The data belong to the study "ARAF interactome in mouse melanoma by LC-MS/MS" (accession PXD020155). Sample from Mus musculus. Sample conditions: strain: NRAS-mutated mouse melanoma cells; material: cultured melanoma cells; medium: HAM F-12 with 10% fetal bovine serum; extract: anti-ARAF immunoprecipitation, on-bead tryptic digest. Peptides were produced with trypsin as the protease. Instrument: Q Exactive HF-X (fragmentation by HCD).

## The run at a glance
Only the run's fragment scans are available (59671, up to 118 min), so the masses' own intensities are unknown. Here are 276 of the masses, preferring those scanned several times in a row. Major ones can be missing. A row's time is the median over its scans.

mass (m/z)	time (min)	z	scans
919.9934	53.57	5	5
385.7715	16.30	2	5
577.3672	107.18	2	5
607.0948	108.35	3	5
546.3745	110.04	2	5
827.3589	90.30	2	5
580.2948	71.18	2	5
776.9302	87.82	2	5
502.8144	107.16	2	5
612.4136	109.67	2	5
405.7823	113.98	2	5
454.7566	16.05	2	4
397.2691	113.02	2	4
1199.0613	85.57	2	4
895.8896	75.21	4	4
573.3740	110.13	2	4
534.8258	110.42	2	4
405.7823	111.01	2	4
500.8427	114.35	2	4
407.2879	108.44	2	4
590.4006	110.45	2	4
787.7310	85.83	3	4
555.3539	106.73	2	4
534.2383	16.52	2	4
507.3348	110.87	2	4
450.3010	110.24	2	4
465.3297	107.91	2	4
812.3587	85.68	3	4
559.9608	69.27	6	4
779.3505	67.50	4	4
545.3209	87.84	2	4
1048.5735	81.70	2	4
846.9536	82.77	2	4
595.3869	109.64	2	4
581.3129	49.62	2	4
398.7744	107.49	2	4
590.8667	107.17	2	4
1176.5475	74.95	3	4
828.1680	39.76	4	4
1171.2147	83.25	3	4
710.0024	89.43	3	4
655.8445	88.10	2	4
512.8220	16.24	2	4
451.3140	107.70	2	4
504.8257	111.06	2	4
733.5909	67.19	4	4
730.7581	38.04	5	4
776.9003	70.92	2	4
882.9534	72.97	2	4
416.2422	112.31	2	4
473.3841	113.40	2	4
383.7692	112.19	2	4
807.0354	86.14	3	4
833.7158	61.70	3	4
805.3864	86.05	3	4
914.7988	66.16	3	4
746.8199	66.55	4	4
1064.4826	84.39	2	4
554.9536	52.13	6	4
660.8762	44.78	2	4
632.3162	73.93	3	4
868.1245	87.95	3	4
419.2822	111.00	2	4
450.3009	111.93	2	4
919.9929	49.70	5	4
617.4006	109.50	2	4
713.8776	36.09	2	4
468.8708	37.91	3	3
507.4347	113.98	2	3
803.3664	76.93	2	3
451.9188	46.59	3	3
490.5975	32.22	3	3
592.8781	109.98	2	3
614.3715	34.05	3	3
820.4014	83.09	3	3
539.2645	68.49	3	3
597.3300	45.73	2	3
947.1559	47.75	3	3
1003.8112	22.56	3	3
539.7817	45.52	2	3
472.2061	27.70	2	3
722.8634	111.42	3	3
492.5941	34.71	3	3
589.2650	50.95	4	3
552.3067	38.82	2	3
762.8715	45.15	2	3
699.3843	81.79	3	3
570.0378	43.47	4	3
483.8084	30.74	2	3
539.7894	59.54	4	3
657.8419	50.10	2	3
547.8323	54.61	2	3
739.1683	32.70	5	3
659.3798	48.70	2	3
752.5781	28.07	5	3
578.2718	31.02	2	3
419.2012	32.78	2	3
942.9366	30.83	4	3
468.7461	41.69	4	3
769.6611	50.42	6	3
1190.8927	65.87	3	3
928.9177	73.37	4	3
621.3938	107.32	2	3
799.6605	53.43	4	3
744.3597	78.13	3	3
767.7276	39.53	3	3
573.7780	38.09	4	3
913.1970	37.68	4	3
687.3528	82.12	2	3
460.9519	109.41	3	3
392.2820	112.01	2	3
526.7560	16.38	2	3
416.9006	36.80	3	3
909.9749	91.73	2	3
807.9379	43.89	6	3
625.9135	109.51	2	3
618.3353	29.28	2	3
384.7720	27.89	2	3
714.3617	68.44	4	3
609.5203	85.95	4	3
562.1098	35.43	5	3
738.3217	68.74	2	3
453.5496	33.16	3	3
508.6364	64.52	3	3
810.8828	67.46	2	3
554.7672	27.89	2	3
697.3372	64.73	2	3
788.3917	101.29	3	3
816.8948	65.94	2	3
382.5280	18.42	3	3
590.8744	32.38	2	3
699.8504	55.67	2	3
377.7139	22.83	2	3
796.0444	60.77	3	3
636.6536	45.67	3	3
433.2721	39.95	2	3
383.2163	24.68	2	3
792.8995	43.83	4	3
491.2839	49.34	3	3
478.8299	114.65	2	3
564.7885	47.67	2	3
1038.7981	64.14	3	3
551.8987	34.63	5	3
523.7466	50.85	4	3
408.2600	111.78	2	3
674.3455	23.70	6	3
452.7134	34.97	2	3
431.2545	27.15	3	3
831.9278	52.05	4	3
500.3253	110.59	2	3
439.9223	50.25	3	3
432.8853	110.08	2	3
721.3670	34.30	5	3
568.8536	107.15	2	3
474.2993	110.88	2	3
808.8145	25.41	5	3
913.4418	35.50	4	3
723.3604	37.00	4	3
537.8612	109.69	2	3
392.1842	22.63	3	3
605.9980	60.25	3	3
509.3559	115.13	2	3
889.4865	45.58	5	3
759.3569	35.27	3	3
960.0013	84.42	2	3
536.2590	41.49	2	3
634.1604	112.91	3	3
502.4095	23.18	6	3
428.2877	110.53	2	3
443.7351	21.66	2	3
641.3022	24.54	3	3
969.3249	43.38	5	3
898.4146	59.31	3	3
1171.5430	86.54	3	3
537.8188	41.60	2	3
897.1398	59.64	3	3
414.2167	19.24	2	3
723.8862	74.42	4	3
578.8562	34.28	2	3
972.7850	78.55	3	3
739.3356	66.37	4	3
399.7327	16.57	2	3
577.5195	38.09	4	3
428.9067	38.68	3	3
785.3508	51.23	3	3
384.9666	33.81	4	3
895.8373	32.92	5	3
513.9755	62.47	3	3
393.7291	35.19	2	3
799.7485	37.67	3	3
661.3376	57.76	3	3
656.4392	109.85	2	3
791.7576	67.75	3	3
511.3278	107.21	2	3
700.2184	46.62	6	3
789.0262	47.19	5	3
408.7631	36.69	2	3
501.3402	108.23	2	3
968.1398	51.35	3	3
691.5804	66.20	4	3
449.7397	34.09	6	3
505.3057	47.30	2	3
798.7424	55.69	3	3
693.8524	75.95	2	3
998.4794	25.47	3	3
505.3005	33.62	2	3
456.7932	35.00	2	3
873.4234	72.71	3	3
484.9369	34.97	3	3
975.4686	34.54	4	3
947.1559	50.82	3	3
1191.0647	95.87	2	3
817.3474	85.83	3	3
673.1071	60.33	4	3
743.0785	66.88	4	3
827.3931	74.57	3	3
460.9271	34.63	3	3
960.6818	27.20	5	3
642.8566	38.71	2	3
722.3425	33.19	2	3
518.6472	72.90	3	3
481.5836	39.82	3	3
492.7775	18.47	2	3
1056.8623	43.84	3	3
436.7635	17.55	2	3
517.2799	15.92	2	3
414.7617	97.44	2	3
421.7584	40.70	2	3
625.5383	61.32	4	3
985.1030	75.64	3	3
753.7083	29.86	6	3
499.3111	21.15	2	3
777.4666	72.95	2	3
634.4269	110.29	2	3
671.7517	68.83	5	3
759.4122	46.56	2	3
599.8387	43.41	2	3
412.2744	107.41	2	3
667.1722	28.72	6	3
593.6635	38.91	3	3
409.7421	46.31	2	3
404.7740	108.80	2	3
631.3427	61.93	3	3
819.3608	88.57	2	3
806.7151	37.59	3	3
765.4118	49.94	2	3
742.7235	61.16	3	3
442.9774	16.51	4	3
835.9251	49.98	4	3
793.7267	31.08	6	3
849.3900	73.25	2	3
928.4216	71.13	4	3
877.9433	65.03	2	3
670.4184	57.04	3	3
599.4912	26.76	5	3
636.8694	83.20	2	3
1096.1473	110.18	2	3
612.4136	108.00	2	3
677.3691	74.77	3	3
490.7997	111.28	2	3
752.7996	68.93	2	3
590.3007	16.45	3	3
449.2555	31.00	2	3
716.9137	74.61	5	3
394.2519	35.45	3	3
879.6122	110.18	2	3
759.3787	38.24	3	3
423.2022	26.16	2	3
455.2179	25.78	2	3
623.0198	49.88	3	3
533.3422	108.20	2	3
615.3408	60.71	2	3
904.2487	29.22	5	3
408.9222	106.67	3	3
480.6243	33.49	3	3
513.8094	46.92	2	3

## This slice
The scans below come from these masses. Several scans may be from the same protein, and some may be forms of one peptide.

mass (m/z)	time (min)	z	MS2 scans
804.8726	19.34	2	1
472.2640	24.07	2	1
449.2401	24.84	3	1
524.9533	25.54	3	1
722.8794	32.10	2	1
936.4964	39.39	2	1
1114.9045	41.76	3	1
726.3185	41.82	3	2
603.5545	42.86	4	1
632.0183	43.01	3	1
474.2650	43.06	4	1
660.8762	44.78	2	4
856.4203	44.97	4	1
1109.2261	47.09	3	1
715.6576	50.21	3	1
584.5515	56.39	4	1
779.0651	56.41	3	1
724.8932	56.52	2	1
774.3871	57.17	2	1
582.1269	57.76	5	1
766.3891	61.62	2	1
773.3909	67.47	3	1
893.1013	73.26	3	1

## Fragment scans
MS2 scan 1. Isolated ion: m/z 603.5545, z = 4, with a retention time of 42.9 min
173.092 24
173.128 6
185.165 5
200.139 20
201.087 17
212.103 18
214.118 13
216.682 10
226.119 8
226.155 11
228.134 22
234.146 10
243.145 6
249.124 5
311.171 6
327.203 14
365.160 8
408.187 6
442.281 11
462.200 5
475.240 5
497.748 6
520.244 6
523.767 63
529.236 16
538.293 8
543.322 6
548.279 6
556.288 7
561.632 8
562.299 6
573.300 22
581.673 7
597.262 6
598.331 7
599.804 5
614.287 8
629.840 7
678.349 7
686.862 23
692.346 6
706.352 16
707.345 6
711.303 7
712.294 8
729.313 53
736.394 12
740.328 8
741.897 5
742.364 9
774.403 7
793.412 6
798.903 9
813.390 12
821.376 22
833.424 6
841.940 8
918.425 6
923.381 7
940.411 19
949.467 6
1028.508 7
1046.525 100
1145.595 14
Ions assigned:
| m/z | ion |
|---|---|
| 234.146 | y2 |
| 548.279 | y5 |
| 706.352 | y7 |
| 821.376 | y8 |
| 949.467 | y9 |
| 475.240 | y9++ |
| 1046.525 | y10 |
| 523.767 | y10++ |
| 1145.595 | y11 |
| 573.300 | y11++ |
| 629.840 | y12++ |
| 686.862 | y13++ |
| 736.394 | y14++ |
| 793.412 | y15++ |
| 841.940 | y16++ |
| 561.632 | y16+++ |
| 201.087 | b2 |
| 614.287 | b6 |
| 729.313 | b7 |
| 365.160 | b7++ |
| 940.411 | b9 |
| 520.244 | b10++ |
| 1028.508 | y10-H2O |
| 678.349 | y13-NH3++ |
| 833.424 | y16-NH3++ |
| 597.262 | b6-NH3 |
| 711.303 | b7-H2O |
| 712.294 | b7-NH3 |
| 923.381 | b9-NH3 |
| 462.200 | b9-NH3++ |
| 173.092 | a2 |
| 200.139 | int(NI-CO) |
| 212.103 | int(PN) |
| 214.118 | int(NV) |
| 226.155 | int(PK) |
| 228.134 | int(NI) |
| 243.145 | int(NK) |
| 311.171 | int(PNV) |
| 327.203 | int(VNI) |
| 538.293 | int(PNVNI) |
Proposed sequence: AENKGNDPNVNIVPKDGTGWASK (0.99)
Source protein: Protein PRRC2C (Prrc2c, Q3TLH4)

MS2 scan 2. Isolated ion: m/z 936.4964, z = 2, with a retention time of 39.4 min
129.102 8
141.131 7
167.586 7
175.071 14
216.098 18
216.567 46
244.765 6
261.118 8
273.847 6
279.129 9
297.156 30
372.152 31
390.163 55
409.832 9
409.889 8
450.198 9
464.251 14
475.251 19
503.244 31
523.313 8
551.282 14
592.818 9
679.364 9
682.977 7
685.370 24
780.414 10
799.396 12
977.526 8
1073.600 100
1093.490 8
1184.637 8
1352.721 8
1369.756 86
Ions assigned:
| m/z | ion |
|---|---|
| 464.251 | y4 |
| 551.282 | y5 |
| 780.414 | y7 |
| 1073.600 | y10 |
| 1369.756 | y13 |
| 685.370 | y13++ |
| 175.071 | b2 |
| 390.163 | b4 |
| 503.244 | b5 |
| 799.396 | b8 |
| 129.102 | y1-H2O |
| 1184.637 | y11-NH3 |
| 592.818 | y11-NH3++ |
| 1352.721 | y13-NH3 |
| 372.152 | b4-H2O |
| 475.251 | a5 |
| 216.098 | int(SQ) |
| 297.156 | int(PAQ) |
Proposed sequence: SSSQIPAQPPVTKSPYGK (0.90)
Source protein: Protein PRRC2C (Prrc2c, Q3TLH4)

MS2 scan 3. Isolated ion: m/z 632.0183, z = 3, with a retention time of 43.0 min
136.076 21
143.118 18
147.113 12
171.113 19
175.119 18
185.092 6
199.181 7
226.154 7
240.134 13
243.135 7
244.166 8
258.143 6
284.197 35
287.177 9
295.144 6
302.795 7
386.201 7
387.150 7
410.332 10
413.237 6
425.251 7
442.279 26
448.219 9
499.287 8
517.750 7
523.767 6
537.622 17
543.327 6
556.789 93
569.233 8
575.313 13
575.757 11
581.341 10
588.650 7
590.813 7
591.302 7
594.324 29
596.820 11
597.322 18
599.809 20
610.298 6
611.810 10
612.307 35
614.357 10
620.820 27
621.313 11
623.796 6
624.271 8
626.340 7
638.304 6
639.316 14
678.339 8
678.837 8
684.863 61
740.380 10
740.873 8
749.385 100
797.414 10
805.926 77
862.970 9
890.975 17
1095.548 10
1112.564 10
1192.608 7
Ions assigned:
| m/z | ion |
|---|---|
| 175.119 | y1 |
| 287.177 | y4++ |
| 1112.564 | y9 |
| 556.789 | y9++ |
| 620.820 | y10++ |
| 684.863 | y11++ |
| 749.385 | y12++ |
| 805.926 | y13++ |
| 537.622 | y13+++ |
| 575.313 | y14+++ |
| 890.975 | y15++ |
| 594.324 | y15+++ |
| 171.113 | b2 |
| 284.197 | b3 |
| 1095.548 | y9-NH3 |
| 611.810 | y10-H2O++ |
| 612.307 | y10-NH3++ |
| 740.380 | y12-H2O++ |
| 740.873 | y12-NH3++ |
| 797.414 | y13-NH3++ |
| 143.118 | a2 |
| 626.340 | precursor-NH3+++ |
| 185.092 | int(PS) |
| 240.134 | int(EK-H2O) |
| 243.135 | int(IE) |
| 258.143 | int(EK) |
| 386.201 | int(EKQ) |
| 413.237 | int(GIIE) |
| 499.287 | int(IEKQ) |
Proposed sequence: LGIIEKQPSPEELRER (0.99)
Source protein: Protein PRRC2C (Prrc2c, Q3TLH4)

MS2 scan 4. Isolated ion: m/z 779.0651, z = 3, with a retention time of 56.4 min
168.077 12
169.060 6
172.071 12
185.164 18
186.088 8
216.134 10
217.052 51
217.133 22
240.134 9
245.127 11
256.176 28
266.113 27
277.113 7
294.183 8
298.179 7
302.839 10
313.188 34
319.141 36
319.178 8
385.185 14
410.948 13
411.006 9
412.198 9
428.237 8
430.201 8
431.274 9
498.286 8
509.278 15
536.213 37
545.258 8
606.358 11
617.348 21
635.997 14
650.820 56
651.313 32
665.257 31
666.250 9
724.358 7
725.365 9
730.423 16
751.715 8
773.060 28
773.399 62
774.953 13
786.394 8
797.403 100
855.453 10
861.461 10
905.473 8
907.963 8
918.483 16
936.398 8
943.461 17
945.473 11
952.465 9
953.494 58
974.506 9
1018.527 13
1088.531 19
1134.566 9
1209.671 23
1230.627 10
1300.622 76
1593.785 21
Ions assigned:
| m/z | ion |
|---|---|
| 431.274 | y3 |
| 617.348 | y4 |
| 730.423 | y5 |
| 974.506 | y7 |
| 1088.531 | y8 |
| 1300.622 | y10 |
| 650.820 | y10++ |
| 1593.785 | y13 |
| 797.403 | y13++ |
| 861.461 | y14++ |
| 953.494 | y16++ |
| 186.088 | b2 |
| 430.201 | b4 |
| 168.077 | b2-H2O |
| 169.060 | b2-NH3 |
| 266.113 | b3-NH3 |
| 412.198 | b4-H2O |
| 725.365 | b7-NH3 |
| 918.483 | b9-H2O |
| 1018.527 | b10-NH3 |
| 509.278 | b10-H2O++ |
| 1230.627 | b12-NH3 |
| 773.060 | precursor-H2O+++ |
| 773.399 | precursor-NH3+++ |
| 216.134 | int(SK) |
| 217.133 | int(PF-CO) |
| 245.127 | int(PF) |
| 313.188 | int(PSK) |
| 606.358 | int(PSKPPV) |
Proposed sequence: QGPFPSKPPVPDNDEIWKQR (0.99)
Source protein: Protein PRRC2C (Prrc2c, Q3TLH4)

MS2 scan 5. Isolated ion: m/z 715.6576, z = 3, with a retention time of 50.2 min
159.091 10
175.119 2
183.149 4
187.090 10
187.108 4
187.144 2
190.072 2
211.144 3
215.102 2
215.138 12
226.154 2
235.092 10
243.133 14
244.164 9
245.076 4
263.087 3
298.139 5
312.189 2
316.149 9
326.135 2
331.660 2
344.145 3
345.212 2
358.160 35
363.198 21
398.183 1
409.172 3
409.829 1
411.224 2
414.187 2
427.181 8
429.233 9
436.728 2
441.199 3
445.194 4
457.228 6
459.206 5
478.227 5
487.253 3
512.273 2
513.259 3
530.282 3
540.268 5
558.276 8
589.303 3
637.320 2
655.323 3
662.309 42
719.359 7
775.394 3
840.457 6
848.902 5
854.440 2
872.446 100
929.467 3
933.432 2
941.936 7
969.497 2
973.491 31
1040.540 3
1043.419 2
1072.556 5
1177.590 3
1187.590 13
Ions assigned:
| m/z | ion |
|---|---|
| 244.164 | y2 |
| 345.212 | y3 |
| 840.457 | y8 |
| 969.497 | y9 |
| 1040.540 | y10 |
| 1177.590 | y11 |
| 589.303 | y11++ |
| 719.359 | y13++ |
| 848.902 | y16++ |
| 941.936 | y17++ |
| 263.087 | b2 |
| 226.154 | y2-H2O |
| 363.198 | y7-H2O++ |
| 662.309 | y12-NH3++ |
| 933.432 | y17-NH3++ |
| 245.076 | b2-H2O |
| 235.092 | a2 |
| 298.139 | int(AEP) |
| 398.183 | int(PYH) |
| 159.091 | imm(W) |
Proposed sequence: MMWGSDPYHAEPQQAATPK (0.99)
Source protein: Protein PRRC2C (Prrc2c, Q3TLH4)
Probable co-eluting peptide: IEDVTPIPSDSTR, 2+, precursor 715.36. Ions: y1 175.119, b2 243.133, b3 358.160, b4 457.228, y4 478.227, b5 558.276, y7 775.394, y8 872.446, y9 973.491, y10 1072.556, y11 1187.590

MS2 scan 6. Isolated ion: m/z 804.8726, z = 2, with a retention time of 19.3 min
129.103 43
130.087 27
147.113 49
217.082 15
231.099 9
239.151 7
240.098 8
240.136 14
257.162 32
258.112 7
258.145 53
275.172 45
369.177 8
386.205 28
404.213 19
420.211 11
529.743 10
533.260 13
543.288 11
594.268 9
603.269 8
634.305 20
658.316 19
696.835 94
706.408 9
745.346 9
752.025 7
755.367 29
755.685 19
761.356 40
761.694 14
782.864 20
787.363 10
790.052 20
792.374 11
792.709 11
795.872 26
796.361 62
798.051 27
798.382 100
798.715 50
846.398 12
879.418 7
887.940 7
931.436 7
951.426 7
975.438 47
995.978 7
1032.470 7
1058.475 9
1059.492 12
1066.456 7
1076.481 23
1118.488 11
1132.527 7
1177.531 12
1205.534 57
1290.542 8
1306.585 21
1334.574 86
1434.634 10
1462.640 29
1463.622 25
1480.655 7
Ions assigned:
| m/z | ion |
|---|---|
| 147.113 | y1 |
| 275.172 | y2 |
| 404.213 | y3 |
| 533.260 | y4 |
| 634.305 | y5 |
| 951.426 | y8 |
| 1066.456 | y9 |
| 696.835 | y12++ |
| 217.082 | b2 |
| 543.288 | b5 |
| 658.316 | b6 |
| 745.346 | b7 |
| 846.398 | b8 |
| 975.438 | b9 |
| 1076.481 | b10 |
| 1205.534 | b11 |
| 603.269 | b11++ |
| 1334.574 | b12 |
| 1462.640 | b13 |
| 129.103 | y1-H2O |
| 130.087 | y1-NH3 |
| 257.162 | y2-H2O |
| 258.145 | y2-NH3 |
| 386.205 | y3-H2O |
| 369.177 | b4-H2O |
| 1058.475 | b10-H2O |
| 529.743 | b10-H2O++ |
| 594.268 | b11-H2O++ |
| 1177.531 | a11 |
| 1306.585 | a12 |
| 1434.634 | a13 |
| 795.872 | precursor-H2O++ |
| 796.361 | precursor-NH3++ |
| 231.099 | int(TE) |
Proposed sequence: TDVARDSTETEEQK (0.99)
Source protein: Protein PRRC2C (Prrc2c, Q3TLH4)

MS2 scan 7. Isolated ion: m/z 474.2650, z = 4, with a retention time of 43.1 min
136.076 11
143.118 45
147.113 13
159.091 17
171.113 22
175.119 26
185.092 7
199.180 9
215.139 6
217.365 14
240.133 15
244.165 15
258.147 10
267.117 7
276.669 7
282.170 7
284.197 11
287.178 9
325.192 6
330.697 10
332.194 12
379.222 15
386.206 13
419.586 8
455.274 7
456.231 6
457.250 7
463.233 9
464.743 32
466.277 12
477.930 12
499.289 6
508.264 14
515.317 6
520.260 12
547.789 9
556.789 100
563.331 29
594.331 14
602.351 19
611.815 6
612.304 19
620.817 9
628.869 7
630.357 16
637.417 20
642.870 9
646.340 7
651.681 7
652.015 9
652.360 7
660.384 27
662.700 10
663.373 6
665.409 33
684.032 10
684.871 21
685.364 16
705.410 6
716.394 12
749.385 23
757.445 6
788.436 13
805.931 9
The same neutral mass as scan 3, in a different charge state and at about the same time. Shared peaks include that scan's y1, y4++, y9++, y10++, y11++, y12++, y13++ and y15+++.
Ions assigned:
| m/z | ion |
|---|---|
| 175.119 | y1 |
| 287.178 | y4++ |
| 464.743 | y7++ |
| 508.264 | y8++ |
| 556.789 | y9++ |
| 620.817 | y10++ |
| 684.871 | y11++ |
| 749.385 | y12++ |
| 805.931 | y13++ |
| 594.331 | y15+++ |
| 171.113 | b2 |
| 284.197 | b3 |
| 685.364 | y5-NH3 |
| 456.231 | y7-NH3++ |
| 547.789 | y9-H2O++ |
| 611.815 | y10-H2O++ |
| 612.304 | y10-NH3++ |
| 143.118 | a2 |
| 185.092 | int(PS) |
| 240.133 | int(EK-H2O) |
| 258.147 | int(EK) |
| 386.206 | int(EKQ) |
| 499.289 | int(IEKQ) |
Proposed sequence: LGIIEKQPSPEELRER (0.99)
Source protein: Protein PRRC2C (Prrc2c, Q3TLH4)

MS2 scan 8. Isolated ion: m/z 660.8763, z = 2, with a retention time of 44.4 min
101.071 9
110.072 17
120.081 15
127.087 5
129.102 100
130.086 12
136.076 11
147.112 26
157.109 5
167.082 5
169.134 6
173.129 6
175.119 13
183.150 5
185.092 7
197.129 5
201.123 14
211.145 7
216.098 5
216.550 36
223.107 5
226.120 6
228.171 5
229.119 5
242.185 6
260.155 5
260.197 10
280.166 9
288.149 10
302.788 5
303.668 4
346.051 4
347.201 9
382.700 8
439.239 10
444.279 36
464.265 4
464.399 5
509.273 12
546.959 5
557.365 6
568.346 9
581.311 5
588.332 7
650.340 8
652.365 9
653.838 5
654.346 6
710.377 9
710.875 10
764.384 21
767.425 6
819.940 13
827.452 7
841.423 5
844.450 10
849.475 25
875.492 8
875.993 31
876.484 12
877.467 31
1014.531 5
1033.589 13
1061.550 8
Ions assigned:
| m/z | ion |
|---|---|
| 147.112 | y1 |
| 260.197 | y2 |
| 444.279 | y4 |
| 557.365 | y5 |
| 1033.589 | y10 |
| 288.149 | b2 |
| 650.340 | b6 |
| 764.384 | b7 |
| 382.700 | b7++ |
| 877.467 | b8 |
| 439.239 | b8++ |
| 1061.550 | b10 |
| 129.102 | y1-H2O |
| 130.086 | y1-NH3 |
| 242.185 | y2-H2O |
| 260.155 | a2 |
| 849.475 | a8 |
| 652.365 | precursor-NH3++ |
Proposed sequence: RMPPPANLPSLK (0.99)
Source protein: Protein PRRC2C (Prrc2c, Q3TLH4) (or a close relative)

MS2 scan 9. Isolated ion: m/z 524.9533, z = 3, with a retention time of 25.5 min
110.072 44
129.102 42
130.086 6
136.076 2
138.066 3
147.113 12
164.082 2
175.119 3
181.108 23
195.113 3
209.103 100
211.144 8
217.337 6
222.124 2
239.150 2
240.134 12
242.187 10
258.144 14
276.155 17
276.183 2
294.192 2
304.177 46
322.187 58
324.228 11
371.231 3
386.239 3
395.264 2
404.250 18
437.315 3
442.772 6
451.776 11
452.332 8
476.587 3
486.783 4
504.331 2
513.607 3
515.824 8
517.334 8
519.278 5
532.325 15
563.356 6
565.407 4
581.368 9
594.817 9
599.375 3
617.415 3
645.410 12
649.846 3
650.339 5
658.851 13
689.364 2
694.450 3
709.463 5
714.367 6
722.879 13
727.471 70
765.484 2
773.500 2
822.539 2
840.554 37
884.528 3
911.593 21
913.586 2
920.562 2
Ions assigned:
| m/z | ion |
|---|---|
| 175.119 | y1 |
| 486.783 | y9++ |
| 594.817 | y11++ |
| 658.851 | y12++ |
| 722.879 | y13++ |
| 649.846 | y12-H2O++ |
| 650.339 | y12-NH3++ |
| 239.150 | b2-H2O |
| 240.134 | b2-NH3 |
| 519.278 | precursor-NH3+++ |
Proposed sequence: KQQSEISAAVERAR (0.90)
Source protein: Protein PRRC2C (Prrc2c, Q3TLH4)
Probable co-eluting peptide: HAIPIIKEK, 2+, precursor 524.83. Ions: y1 147.113, b2 209.103, y2 276.155, b3 322.187, y3 404.250, y4 517.334, b5 532.325, b6 645.410, y6 727.471, b7 773.500, y7 840.554, y8 911.593

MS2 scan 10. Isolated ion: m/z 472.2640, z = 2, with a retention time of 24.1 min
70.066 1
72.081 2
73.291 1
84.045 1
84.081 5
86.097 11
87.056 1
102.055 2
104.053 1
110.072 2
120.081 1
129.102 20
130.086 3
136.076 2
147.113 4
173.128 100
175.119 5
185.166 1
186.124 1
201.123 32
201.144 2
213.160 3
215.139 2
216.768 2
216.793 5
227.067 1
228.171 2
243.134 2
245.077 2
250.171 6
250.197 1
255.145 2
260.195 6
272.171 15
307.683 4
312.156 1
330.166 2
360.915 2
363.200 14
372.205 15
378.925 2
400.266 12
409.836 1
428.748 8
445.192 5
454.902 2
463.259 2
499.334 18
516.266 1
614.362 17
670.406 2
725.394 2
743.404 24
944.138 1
Ions assigned:
| m/z | ion |
|---|---|
| 175.119 | y1 |
| 272.171 | y2 |
| 400.266 | y3 |
| 499.334 | y4 |
| 250.171 | y4++ |
| 614.362 | y5 |
| 307.683 | y5++ |
| 743.404 | y6 |
| 372.205 | y6++ |
| 428.748 | y7++ |
| 201.123 | b2 |
| 330.166 | b3 |
| 445.192 | b4 |
| 255.145 | y2-NH3 |
| 725.394 | y6-H2O |
| 363.200 | y6-H2O++ |
| 312.156 | b3-H2O |
| 173.128 | a2 |
| 463.259 | precursor-H2O++ |
| 215.139 | int(LE-CO) |
| 227.067 | int(ED-H2O) |
| 228.171 | int(VK) |
| 243.134 | int(LE) |
| 245.077 | int(ED) |
| 70.066 | imm(P) |
| 72.081 | imm(V) |
| 84.045 | imm(E-H2O) |
| 84.081 | imm(K-NH3) |
| 86.097 | imm(L/I) |
| 102.055 | imm(E) |
Proposed sequence: SLEDVKPR (0.99)
Source protein: Protein PRRC2C (Prrc2c, Q3TLH4)

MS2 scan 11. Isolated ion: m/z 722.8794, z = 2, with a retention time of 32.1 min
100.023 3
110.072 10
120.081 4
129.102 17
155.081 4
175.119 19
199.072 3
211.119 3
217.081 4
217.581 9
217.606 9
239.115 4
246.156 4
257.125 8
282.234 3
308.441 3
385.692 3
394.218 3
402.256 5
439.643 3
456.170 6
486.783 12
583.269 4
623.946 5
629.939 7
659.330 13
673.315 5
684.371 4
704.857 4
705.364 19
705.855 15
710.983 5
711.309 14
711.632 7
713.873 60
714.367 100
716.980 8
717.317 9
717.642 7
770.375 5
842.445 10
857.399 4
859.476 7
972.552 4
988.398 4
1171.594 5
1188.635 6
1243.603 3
Ions assigned:
| m/z | ion |
|---|---|
| 175.119 | y1 |
| 246.156 | y2 |
| 402.256 | y3 |
| 859.476 | y8 |
| 972.552 | y9 |
| 486.783 | y9++ |
| 1188.635 | y11 |
| 257.125 | b2 |
| 673.315 | b6 |
| 842.445 | y8-NH3 |
| 239.115 | b2-H2O |
| 456.170 | b4-NH3 |
| 713.873 | precursor-H2O++ |
| 714.367 | precursor-NH3++ |
| 199.072 | int(SE-H2O) |
| 217.081 | int(SE) |
Proposed sequence: QQSEISAAVERAR (0.99)
Source protein: Protein PRRC2C (Prrc2c, Q3TLH4)

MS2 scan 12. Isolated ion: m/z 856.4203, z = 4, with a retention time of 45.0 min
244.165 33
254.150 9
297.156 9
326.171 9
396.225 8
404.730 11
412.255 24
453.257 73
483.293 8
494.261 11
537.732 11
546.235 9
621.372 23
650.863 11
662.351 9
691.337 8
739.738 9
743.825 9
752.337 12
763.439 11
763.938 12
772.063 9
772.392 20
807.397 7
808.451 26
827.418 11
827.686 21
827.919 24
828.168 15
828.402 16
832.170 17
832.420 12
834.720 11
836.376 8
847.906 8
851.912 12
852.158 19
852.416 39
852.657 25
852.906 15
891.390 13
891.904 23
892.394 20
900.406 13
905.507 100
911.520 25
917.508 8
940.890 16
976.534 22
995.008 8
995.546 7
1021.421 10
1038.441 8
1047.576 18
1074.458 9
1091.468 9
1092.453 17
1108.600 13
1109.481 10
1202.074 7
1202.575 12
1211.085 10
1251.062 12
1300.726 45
Ions assigned:
| m/z | ion |
|---|---|
| 244.165 | y2 |
| 412.255 | y4 |
| 483.293 | y5 |
| 808.451 | y8 |
| 404.730 | y8++ |
| 905.507 | y9 |
| 453.257 | y9++ |
| 976.534 | y10 |
| 1047.576 | y11 |
| 1300.726 | y14 |
| 650.863 | y14++ |
| 763.439 | y16++ |
| 911.520 | y19++ |
| 995.008 | y20++ |
| 772.063 | y23+++ |
| 1038.441 | b8 |
| 1109.481 | b9 |
| 995.546 | y21-H3PO4++ |
| 1108.600 | y23-H3PO4++ |
| 1021.421 | b8-NH3 |
| 1091.468 | b9-H2O |
| 1092.453 | b9-NH3 |
| 546.235 | b9-H2O++ |
| 752.337 | b13-H3PO4++ |
| 836.376 | b15-H3PO4++ |
| 900.406 | b16-H3PO4++ |
| 940.890 | b16-NH3++ |
| 1251.062 | b23-NH3++ |
| 851.912 | precursor-H2O++++ |
| 852.158 | precursor-NH3++++ |
| 254.150 | int(PGV) |
| 297.156 | int(PAQ) |
| 326.171 | int(PEV) |
| 396.225 | int(PGVAA) |
| 494.261 | int(PPEVA) |
| 763.938 | y16++ isotope |
| 772.392 | y23+++ isotope |
| 852.416 | precursor-NH3++++ isotope |
Proposed sequence: QEQHEEEKAPEVS[Phospho]PAQPKPGVAAPPEVAPAPK (0.90)
Source protein: Protein PRRC2C (Prrc2c, Q3TLH4)

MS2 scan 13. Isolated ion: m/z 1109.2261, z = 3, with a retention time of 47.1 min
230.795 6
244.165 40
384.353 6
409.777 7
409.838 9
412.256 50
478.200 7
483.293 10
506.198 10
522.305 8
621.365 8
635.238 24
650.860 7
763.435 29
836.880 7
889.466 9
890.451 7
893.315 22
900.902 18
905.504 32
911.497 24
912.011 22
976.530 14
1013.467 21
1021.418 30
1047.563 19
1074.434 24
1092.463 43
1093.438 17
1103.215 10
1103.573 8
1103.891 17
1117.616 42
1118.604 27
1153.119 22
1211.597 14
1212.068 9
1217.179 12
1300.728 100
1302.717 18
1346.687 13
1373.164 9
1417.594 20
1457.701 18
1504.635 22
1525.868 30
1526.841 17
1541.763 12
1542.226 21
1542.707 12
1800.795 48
Against scan 12, this peptide measures about 97.00 Da lighter. Shared peaks include that scan's y4, y5, y9, y10, y11, y14, y14++ and y16++.
Ions assigned:
| m/z | ion |
|---|---|
| 244.165 | y2 |
| 412.256 | y4 |
| 483.293 | y5 |
| 905.504 | y9 |
| 976.530 | y10 |
| 1047.563 | y11 |
| 1300.728 | y14 |
| 650.860 | y14++ |
| 1525.868 | y16 |
| 763.435 | y16++ |
| 911.497 | y19++ |
| 1117.616 | y23++ |
| 1153.119 | y24++ |
| 1217.179 | y25++ |
| 506.198 | b4 |
| 635.238 | b5 |
| 893.315 | b7 |
| 1021.418 | b8 |
| 1092.463 | b9 |
| 1504.635 | b13 |
| 836.880 | b15++ |
| 1800.795 | b16 |
| 900.902 | b16++ |
| 1013.467 | b18++ |
| 1457.701 | b28++ |
| 1541.763 | b30++ |
| 1074.434 | b9-H2O |
| 478.200 | a4 |
| 1103.215 | precursor-H2O+++ |
| 1103.573 | precursor-NH3+++ |
| 522.305 | int(PAQPK) |
Proposed sequence: [Gln->pyro-Glu]-QEQHEEEKAPEVSPAQPKPGVAAPPEVAPAPK (0.90)
Source protein: Protein PRRC2C (Prrc2c, Q3TLH4)

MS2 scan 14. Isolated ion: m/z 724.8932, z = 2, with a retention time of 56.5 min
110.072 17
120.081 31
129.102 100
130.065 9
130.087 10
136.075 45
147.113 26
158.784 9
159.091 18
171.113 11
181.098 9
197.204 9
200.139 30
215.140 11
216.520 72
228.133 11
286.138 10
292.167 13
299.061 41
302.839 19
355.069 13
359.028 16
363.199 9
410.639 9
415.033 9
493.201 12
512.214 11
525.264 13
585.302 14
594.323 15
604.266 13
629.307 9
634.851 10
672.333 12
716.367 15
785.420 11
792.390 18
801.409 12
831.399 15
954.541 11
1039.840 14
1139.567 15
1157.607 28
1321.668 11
Ions assigned:
| m/z | ion |
|---|---|
| 147.113 | y1 |
| 525.264 | y4 |
| 672.333 | y5 |
| 785.420 | y6 |
| 1157.607 | y10 |
| 292.167 | b2 |
| 363.199 | b3 |
| 129.102 | y1-H2O |
| 130.087 | y1-NH3 |
| 716.367 | precursor-NH3++ |
| 120.081 | imm(F) |
| 136.075 | imm(Y) |
Proposed sequence: KYATLSLFNTYK (0.99)
Source protein: Protein PRRC2C (Prrc2c, Q3TLH4)

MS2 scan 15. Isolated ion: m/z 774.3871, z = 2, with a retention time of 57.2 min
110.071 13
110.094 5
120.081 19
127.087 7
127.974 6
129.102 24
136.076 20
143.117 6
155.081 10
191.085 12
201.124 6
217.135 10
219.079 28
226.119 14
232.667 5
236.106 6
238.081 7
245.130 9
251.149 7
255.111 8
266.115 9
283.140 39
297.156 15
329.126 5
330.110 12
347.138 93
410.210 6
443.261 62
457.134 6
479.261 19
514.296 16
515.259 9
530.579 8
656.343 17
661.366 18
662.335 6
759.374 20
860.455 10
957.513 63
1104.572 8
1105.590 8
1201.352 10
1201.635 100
Ions assigned:
| m/z | ion |
|---|---|
| 443.261 | y4 |
| 514.296 | y5 |
| 661.366 | y6 |
| 860.455 | y8 |
| 957.513 | y9 |
| 479.261 | y9++ |
| 1104.572 | y10 |
| 1201.635 | y11 |
| 219.079 | b2 |
| 347.138 | b3 |
| 129.102 | y1-H2O |
| 201.124 | y2-NH3 |
| 155.081 | b2-CH4SO |
| 283.140 | b3-CH4SO |
| 329.126 | b3-H2O |
| 330.110 | b3-NH3 |
| 191.085 | a2 |
| 217.135 | int(PF-CO) |
| 226.119 | int(QP) |
| 245.130 | int(PF) |
| 297.156 | int(AQP) |
| 515.259 | int(PAQFA) |
| 120.081 | imm(F) |
Proposed sequence: M[Oxidation]AQPFPAQFAPQAK (0.99)
Source protein: a variant or close relative of Protein PRRC2C (Prrc2c, Q3TLH4)

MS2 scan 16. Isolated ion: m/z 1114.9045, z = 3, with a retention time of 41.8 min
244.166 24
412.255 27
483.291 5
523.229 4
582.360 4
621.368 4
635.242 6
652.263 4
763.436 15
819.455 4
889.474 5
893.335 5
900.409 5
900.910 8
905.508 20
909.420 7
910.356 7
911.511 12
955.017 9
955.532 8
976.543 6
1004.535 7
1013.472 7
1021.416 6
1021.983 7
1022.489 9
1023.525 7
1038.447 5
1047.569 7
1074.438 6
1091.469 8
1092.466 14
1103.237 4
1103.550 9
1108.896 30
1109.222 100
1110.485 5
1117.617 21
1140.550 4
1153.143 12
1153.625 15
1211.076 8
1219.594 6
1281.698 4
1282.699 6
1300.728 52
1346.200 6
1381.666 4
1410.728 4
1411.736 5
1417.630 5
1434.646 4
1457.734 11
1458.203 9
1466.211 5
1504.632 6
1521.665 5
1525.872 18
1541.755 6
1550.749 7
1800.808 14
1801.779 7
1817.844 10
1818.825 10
Relative to scan 13, the neutral mass is about 17.04 Da heavier. Recurring here: that scan's y10, y11, y14, y16, y16++, y19++, y23++ and y24++. Moved by the same mass: scan 13's b4 to 523.229, b5 to 652.263, b7 to 910.356, b8 to 1038.447, b13 to 1521.665.
Ions assigned:
| m/z | ion |
|---|---|
| 244.166 | y2 |
| 412.255 | y4 |
| 483.291 | y5 |
| 582.360 | y6 |
| 905.508 | y9 |
| 976.543 | y10 |
| 1047.569 | y11 |
| 1300.728 | y14 |
| 1525.872 | y16 |
| 763.436 | y16++ |
| 911.511 | y19++ |
| 955.017 | y20++ |
| 1117.617 | y23++ |
| 1153.143 | y24++ |
| 1281.698 | y26++ |
| 1346.200 | y27++ |
| 1410.728 | y28++ |
| 523.229 | b4 |
| 652.263 | b5 |
| 910.356 | b7 |
| 1038.447 | b8 |
| 1434.646 | b12 |
| 1521.665 | b13 |
| 1817.844 | b16 |
| 909.420 | b16++ |
| 1021.983 | b18++ |
| 1219.594 | b23++ |
| 1466.211 | b28++ |
| 1282.699 | y14-H2O |
| 635.242 | b5-NH3 |
| 893.335 | b7-NH3 |
| 1021.416 | b8-NH3 |
| 1091.469 | b9-H2O |
| 1092.466 | b9-NH3 |
| 1417.630 | b12-NH3 |
| 1504.632 | b13-NH3 |
| 1800.808 | b16-NH3 |
| 900.409 | b16-H2O++ |
| 900.910 | b16-NH3++ |
| 1013.472 | b18-NH3++ |
| 1211.076 | b23-NH3++ |
| 1457.734 | b28-NH3++ |
| 1541.755 | b30-NH3++ |
| 1108.896 | precursor-H2O+++ |
| 1109.222 | precursor-NH3+++ |
| 1022.489 | b18++ isotope |
Proposed sequence: QEQHEEEKAPEVSPAQPKPGVAAPPEVAPAPK (0.99)
Source protein: Protein PRRC2C (Prrc2c, Q3TLH4)

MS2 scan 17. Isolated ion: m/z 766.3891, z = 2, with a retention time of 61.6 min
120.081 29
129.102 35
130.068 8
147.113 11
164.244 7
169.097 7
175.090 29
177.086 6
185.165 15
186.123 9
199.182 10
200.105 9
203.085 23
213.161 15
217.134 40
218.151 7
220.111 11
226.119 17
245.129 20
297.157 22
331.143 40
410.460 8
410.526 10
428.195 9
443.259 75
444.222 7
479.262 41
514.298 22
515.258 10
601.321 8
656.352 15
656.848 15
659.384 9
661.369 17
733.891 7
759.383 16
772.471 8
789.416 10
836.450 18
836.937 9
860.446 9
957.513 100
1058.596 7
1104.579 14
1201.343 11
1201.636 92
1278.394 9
Relative to scan 15, this peptide measures about 16.00 Da lighter. Shared peaks include that scan's y4, y5, y6, y8, y9, y9++, y10 and y11. Shifted by that mass: scan 15's b2 to 203.085, b3 to 331.143.
Ions assigned:
| m/z | ion |
|---|---|
| 147.113 | y1 |
| 218.151 | y2 |
| 443.259 | y4 |
| 514.298 | y5 |
| 661.369 | y6 |
| 789.416 | y7 |
| 860.446 | y8 |
| 957.513 | y9 |
| 479.262 | y9++ |
| 1104.579 | y10 |
| 1201.636 | y11 |
| 601.321 | y11++ |
| 203.085 | b2 |
| 331.143 | b3 |
| 428.195 | b4 |
| 129.102 | y1-H2O |
| 656.848 | y12-NH3++ |
| 175.090 | a2 |
| 169.097 | int(PA) |
| 200.105 | int(AQ) |
| 217.134 | int(PF-CO) |
| 226.119 | int(QP) |
| 245.129 | int(PF) |
| 297.157 | int(AQP) |
| 444.222 | int(AQPF) |
| 515.258 | int(PAQFA) |
| 120.081 | imm(F) |
Proposed sequence: MAQPFPAQFAPQAK (0.99)
Source protein: a variant or close relative of Protein PRRC2C (Prrc2c, Q3TLH4)

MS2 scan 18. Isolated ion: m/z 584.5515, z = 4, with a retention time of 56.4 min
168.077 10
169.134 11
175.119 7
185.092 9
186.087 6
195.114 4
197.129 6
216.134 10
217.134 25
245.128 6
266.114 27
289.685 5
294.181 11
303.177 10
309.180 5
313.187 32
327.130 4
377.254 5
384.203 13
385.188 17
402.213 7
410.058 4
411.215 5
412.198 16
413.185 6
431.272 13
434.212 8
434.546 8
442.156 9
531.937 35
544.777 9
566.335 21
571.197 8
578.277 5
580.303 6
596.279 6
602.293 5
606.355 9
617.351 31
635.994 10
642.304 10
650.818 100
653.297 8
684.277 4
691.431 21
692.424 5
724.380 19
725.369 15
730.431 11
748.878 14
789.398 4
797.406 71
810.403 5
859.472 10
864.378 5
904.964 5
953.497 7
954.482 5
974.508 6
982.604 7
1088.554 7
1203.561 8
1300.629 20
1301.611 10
The same neutral mass as scan 4, in a different charge state and at about the same time. The peaks in common include scan 4's y4, y5, y7, y8, y10, y10++, y13++ and y16++.
Ions assigned:
| m/z | ion |
|---|---|
| 175.119 | y1 |
| 303.177 | y2 |
| 431.272 | y3 |
| 617.351 | y4 |
| 309.180 | y4++ |
| 730.431 | y5 |
| 859.472 | y6 |
| 974.508 | y7 |
| 1088.554 | y8 |
| 544.777 | y8++ |
| 1203.561 | y9 |
| 602.293 | y9++ |
| 1300.629 | y10 |
| 650.818 | y10++ |
| 434.212 | y10+++ |
| 748.878 | y12++ |
| 797.406 | y13++ |
| 531.937 | y13+++ |
| 904.964 | y15++ |
| 953.497 | y16++ |
| 635.994 | y16+++ |
| 186.087 | b2 |
| 642.304 | y10-NH3++ |
| 168.077 | b2-H2O |
| 266.114 | b3-NH3 |
| 412.198 | b4-H2O |
| 413.185 | b4-NH3 |
| 596.279 | b6-H2O |
| 724.380 | b7-H2O |
| 725.369 | b7-NH3 |
| 411.215 | b8-H2O++ |
| 580.303 | precursor-NH3++++ |
| 169.134 | int(PV-CO) |
| 185.092 | int(PS) |
| 195.114 | int(PP) |
| 197.129 | int(PV) |
| 216.134 | int(SK) |
| 217.134 | int(PF-CO) |
| 245.128 | int(PF) |
| 294.181 | int(PPV) |
| 313.187 | int(PSK) |
| 327.130 | int(PDN) |
| 442.156 | int(PDND) |
| 571.197 | int(PDNDE) |
| 434.546 | y10+++ isotope |
Proposed sequence: QGPFPSKPPVPDNDEIWKQR (0.99)
Source protein: Protein PRRC2C (Prrc2c, Q3TLH4)

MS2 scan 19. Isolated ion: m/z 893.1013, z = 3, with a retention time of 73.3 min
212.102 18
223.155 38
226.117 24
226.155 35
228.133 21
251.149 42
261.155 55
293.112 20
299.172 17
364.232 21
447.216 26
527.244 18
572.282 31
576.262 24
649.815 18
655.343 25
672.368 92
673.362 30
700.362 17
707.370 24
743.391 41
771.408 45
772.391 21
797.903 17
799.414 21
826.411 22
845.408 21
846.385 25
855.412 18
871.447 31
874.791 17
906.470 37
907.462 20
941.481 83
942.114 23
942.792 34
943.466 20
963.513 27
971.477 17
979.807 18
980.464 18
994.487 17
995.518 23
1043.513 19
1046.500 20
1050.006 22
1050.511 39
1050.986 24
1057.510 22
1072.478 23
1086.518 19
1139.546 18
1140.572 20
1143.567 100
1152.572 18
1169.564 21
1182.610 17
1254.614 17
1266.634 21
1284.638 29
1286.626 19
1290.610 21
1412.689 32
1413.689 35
Ions assigned:
| m/z | ion |
|---|---|
| 576.262 | y5 |
| 846.385 | y8 |
| 1046.500 | y10 |
| 1143.567 | y11 |
| 572.282 | y11++ |
| 1290.610 | y12 |
| 299.172 | b3 |
| 855.412 | b8 |
| 941.481 | y9-H2O |
Proposed sequence: QGIQVNSQFQQEFPSLQAAGDQEK (0.90)
Source protein: a variant or close relative of Protein PRRC2C (Prrc2c, Q3TLH4)

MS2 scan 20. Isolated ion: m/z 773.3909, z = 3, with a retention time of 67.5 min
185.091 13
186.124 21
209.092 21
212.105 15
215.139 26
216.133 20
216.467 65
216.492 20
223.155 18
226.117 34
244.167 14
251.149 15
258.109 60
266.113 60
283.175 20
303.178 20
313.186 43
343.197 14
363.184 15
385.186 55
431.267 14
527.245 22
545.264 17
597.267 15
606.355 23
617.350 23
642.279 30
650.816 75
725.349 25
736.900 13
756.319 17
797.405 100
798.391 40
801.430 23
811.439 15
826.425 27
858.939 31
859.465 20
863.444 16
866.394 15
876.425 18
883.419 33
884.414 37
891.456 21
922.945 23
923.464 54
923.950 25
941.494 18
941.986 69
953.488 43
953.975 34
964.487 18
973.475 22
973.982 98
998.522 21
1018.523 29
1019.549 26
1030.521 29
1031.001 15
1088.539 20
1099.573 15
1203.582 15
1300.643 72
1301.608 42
Against scan 4, the neutral mass is about 17.02 Da lighter. Recurring here: scan 4's y3, y4, y8, y10, y10++, y13++ and y16++.
Ions assigned:
| m/z | ion |
|---|---|
| 303.178 | y2 |
| 431.267 | y3 |
| 617.350 | y4 |
| 859.465 | y6 |
| 1088.539 | y8 |
| 1203.582 | y9 |
| 1300.643 | y10 |
| 650.816 | y10++ |
| 797.405 | y13++ |
| 953.488 | y16++ |
| 266.113 | b3 |
| 597.267 | b6 |
| 725.349 | b7 |
| 363.184 | b7++ |
| 1018.523 | b10 |
| 313.186 | int(PSK) |
Proposed sequence: [Gln->pyro-Glu]-QGPFPSKPPVPDNDEIWKQR (0.99)
Source protein: Protein PRRC2C (Prrc2c, Q3TLH4)

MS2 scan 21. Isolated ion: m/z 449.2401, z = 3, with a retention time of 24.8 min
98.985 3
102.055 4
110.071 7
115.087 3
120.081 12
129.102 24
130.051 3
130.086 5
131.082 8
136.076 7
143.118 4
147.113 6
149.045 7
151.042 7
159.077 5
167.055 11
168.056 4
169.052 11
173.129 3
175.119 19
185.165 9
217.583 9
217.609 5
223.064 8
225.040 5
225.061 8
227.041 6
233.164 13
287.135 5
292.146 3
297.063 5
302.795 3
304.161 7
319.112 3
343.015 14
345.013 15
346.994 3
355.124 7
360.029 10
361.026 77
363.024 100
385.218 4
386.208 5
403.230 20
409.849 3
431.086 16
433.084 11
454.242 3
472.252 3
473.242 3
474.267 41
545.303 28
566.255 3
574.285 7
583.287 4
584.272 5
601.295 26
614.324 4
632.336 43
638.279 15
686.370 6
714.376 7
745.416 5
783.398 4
Ions assigned:
| m/z | ion |
|---|---|
| 175.119 | y1 |
| 304.161 | y2 |
| 403.230 | y3 |
| 474.267 | y4 |
| 545.303 | y5 |
| 632.336 | y6 |
| 745.416 | y7 |
| 385.218 | b3 |
| 472.252 | b4 |
| 601.295 | b5 |
| 714.376 | b6 |
| 287.135 | y2-NH3 |
| 386.208 | y3-NH3 |
| 614.324 | y6-H2O |
| 454.242 | b4-H2O |
| 583.287 | b5-H2O |
| 584.272 | b5-NH3 |
| 292.146 | b5-H2O++ |
| 783.398 | b7-H2O |
| 102.055 | imm(E) |
Proposed sequence: KQQSEISAAVER (0.99)
Source protein: Protein PRRC2C (Prrc2c, Q3TLH4)

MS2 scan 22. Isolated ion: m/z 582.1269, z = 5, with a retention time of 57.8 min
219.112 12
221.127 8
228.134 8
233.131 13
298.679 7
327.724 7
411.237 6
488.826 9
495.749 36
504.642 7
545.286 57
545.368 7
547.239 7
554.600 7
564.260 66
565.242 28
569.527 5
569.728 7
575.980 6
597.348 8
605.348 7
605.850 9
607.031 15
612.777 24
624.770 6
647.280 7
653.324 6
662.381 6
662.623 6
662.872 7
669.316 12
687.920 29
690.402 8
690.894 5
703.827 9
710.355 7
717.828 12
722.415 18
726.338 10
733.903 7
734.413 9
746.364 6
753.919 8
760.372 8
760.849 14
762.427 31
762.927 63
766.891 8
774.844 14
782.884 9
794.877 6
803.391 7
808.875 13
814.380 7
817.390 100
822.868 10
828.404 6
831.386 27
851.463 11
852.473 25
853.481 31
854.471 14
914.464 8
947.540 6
Ions assigned:
| m/z | ion |
|---|---|
| 327.724 | y5++ |
| 488.826 | y8++ |
| 545.368 | y9++ |
| 687.920 | y12++ |
| 504.642 | y13+++ |
| 607.031 | y16+++ |
| 545.286 | b5 |
| 766.891 | b14++ |
Proposed sequence: MISGRPAM[Oxidation]DIPPIHPGMIPPKPLIRR (0.75); M[Oxidation]ISGRPAMDIPPIHPGMIPPKPLIRR (0.10)
The peaks do not settle the modification site.
Source protein: Protein PRRC2C (Prrc2c, Q3TLH4)

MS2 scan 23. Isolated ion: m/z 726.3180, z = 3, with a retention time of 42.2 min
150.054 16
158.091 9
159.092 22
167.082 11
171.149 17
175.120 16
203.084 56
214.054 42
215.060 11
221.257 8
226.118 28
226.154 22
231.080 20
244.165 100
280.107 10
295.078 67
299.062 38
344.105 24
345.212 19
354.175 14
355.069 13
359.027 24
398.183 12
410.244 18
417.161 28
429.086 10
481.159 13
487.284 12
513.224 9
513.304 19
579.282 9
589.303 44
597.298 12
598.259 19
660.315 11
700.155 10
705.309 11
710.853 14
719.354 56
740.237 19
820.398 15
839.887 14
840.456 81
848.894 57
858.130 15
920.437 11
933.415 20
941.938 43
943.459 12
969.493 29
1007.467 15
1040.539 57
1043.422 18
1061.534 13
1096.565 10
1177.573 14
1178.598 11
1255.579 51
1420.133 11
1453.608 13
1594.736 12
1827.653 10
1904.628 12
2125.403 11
Relative to scan 5, this peptide measures about 31.98 Da heavier. The peaks in common include scan 5's y8, y9, y10, y11, y11++, y13++, y16++ and y17++.
Ions assigned:
| m/z | ion |
|---|---|
| 244.165 | y2 |
| 345.212 | y3 |
| 487.284 | y5 |
| 840.456 | y8 |
| 969.493 | y9 |
| 1040.539 | y10 |
| 1177.573 | y11 |
| 589.303 | y11++ |
| 719.354 | y13++ |
| 820.398 | y15++ |
| 848.894 | y16++ |
| 941.938 | y17++ |
| 295.078 | b2 |
| 481.159 | b3 |
| 740.237 | b6 |
| 226.154 | y2-H2O |
| 710.853 | y13-NH3++ |
| 839.887 | y16-H2O++ |
| 933.415 | y17-NH3++ |
| 231.080 | b2-CH4SO |
| 417.161 | b3-CH4SO |
| 226.118 | int(PQ) |
| 354.175 | int(PQQ) |
| 398.183 | int(PYH) |
| 597.298 | int(PQQAAT) |
| 598.259 | int(PYHAE) |
| 159.092 | imm(W) |
Proposed sequence: M[Oxidation]M[Oxidation]WGSDPYHAEPQQAATPK (0.99)
Source protein: Protein PRRC2C (Prrc2c, Q3TLH4)

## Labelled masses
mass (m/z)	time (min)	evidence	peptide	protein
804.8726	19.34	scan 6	TDVARDSTETEEQK	Prrc2c
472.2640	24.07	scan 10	SLEDVKPR	Prrc2c
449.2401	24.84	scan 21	KQQSEISAAVER	Prrc2c
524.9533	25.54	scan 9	KQQSEISAAVERAR	Prrc2c
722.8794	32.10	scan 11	QQSEISAAVERAR	Prrc2c
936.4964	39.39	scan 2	SSSQIPAQPPVTKSPYGK	Prrc2c
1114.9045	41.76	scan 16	QEQHEEEKAPEVSPAQPKPGVAAPPEVAPAPK	Prrc2c
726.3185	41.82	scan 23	M[Oxidation]M[Oxidation]WGSDPYHAEPQQAATPK	Prrc2c
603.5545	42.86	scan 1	AENKGNDPNVNIVPKDGTGWASK	Prrc2c
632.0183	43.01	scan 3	LGIIEKQPSPEELRER	Prrc2c
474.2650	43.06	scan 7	LGIIEKQPSPEELRER	Prrc2c
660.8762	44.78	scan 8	RMPPPANLPSLK	Prrc2c (or a close relative)
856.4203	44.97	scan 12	QEQHEEEKAPEVS[Phospho]PAQPKPGVAAPPEVAPAPK	Prrc2c
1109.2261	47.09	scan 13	[Gln->pyro-Glu]-QEQHEEEKAPEVSPAQPKPGVAAPPEVAPAPK	Prrc2c
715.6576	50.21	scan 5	MMWGSDPYHAEPQQAATPK	Prrc2c
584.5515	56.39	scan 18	QGPFPSKPPVPDNDEIWKQR	Prrc2c
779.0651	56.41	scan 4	QGPFPSKPPVPDNDEIWKQR	Prrc2c
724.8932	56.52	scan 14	KYATLSLFNTYK	Prrc2c
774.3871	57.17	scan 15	M[Oxidation]AQPFPAQFAPQAK	a variant or close relative of Prrc2c
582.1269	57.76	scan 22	MISGRPAM[Oxidation]DIPPIHPGMIPPKPLIRR (site uncertain)	Prrc2c
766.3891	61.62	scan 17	MAQPFPAQFAPQAK	a variant or close relative of Prrc2c
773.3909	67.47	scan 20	[Gln->pyro-Glu]-QGPFPSKPPVPDNDEIWKQR	Prrc2c
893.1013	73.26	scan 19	QGIQVNSQFQQEFPSLQAAGDQEK	a variant or close relative of Prrc2c

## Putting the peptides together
- Scans 1, 2, 3, 4, 5, 6, 7, 8, 9, 10, 11, 12, 13, 14, 15, 16, 17, 18, 19, 20, 21, 22 and 23: 16 peptides of Protein PRRC2C (Prrc2c, Q3TLH4) or of its close relatives.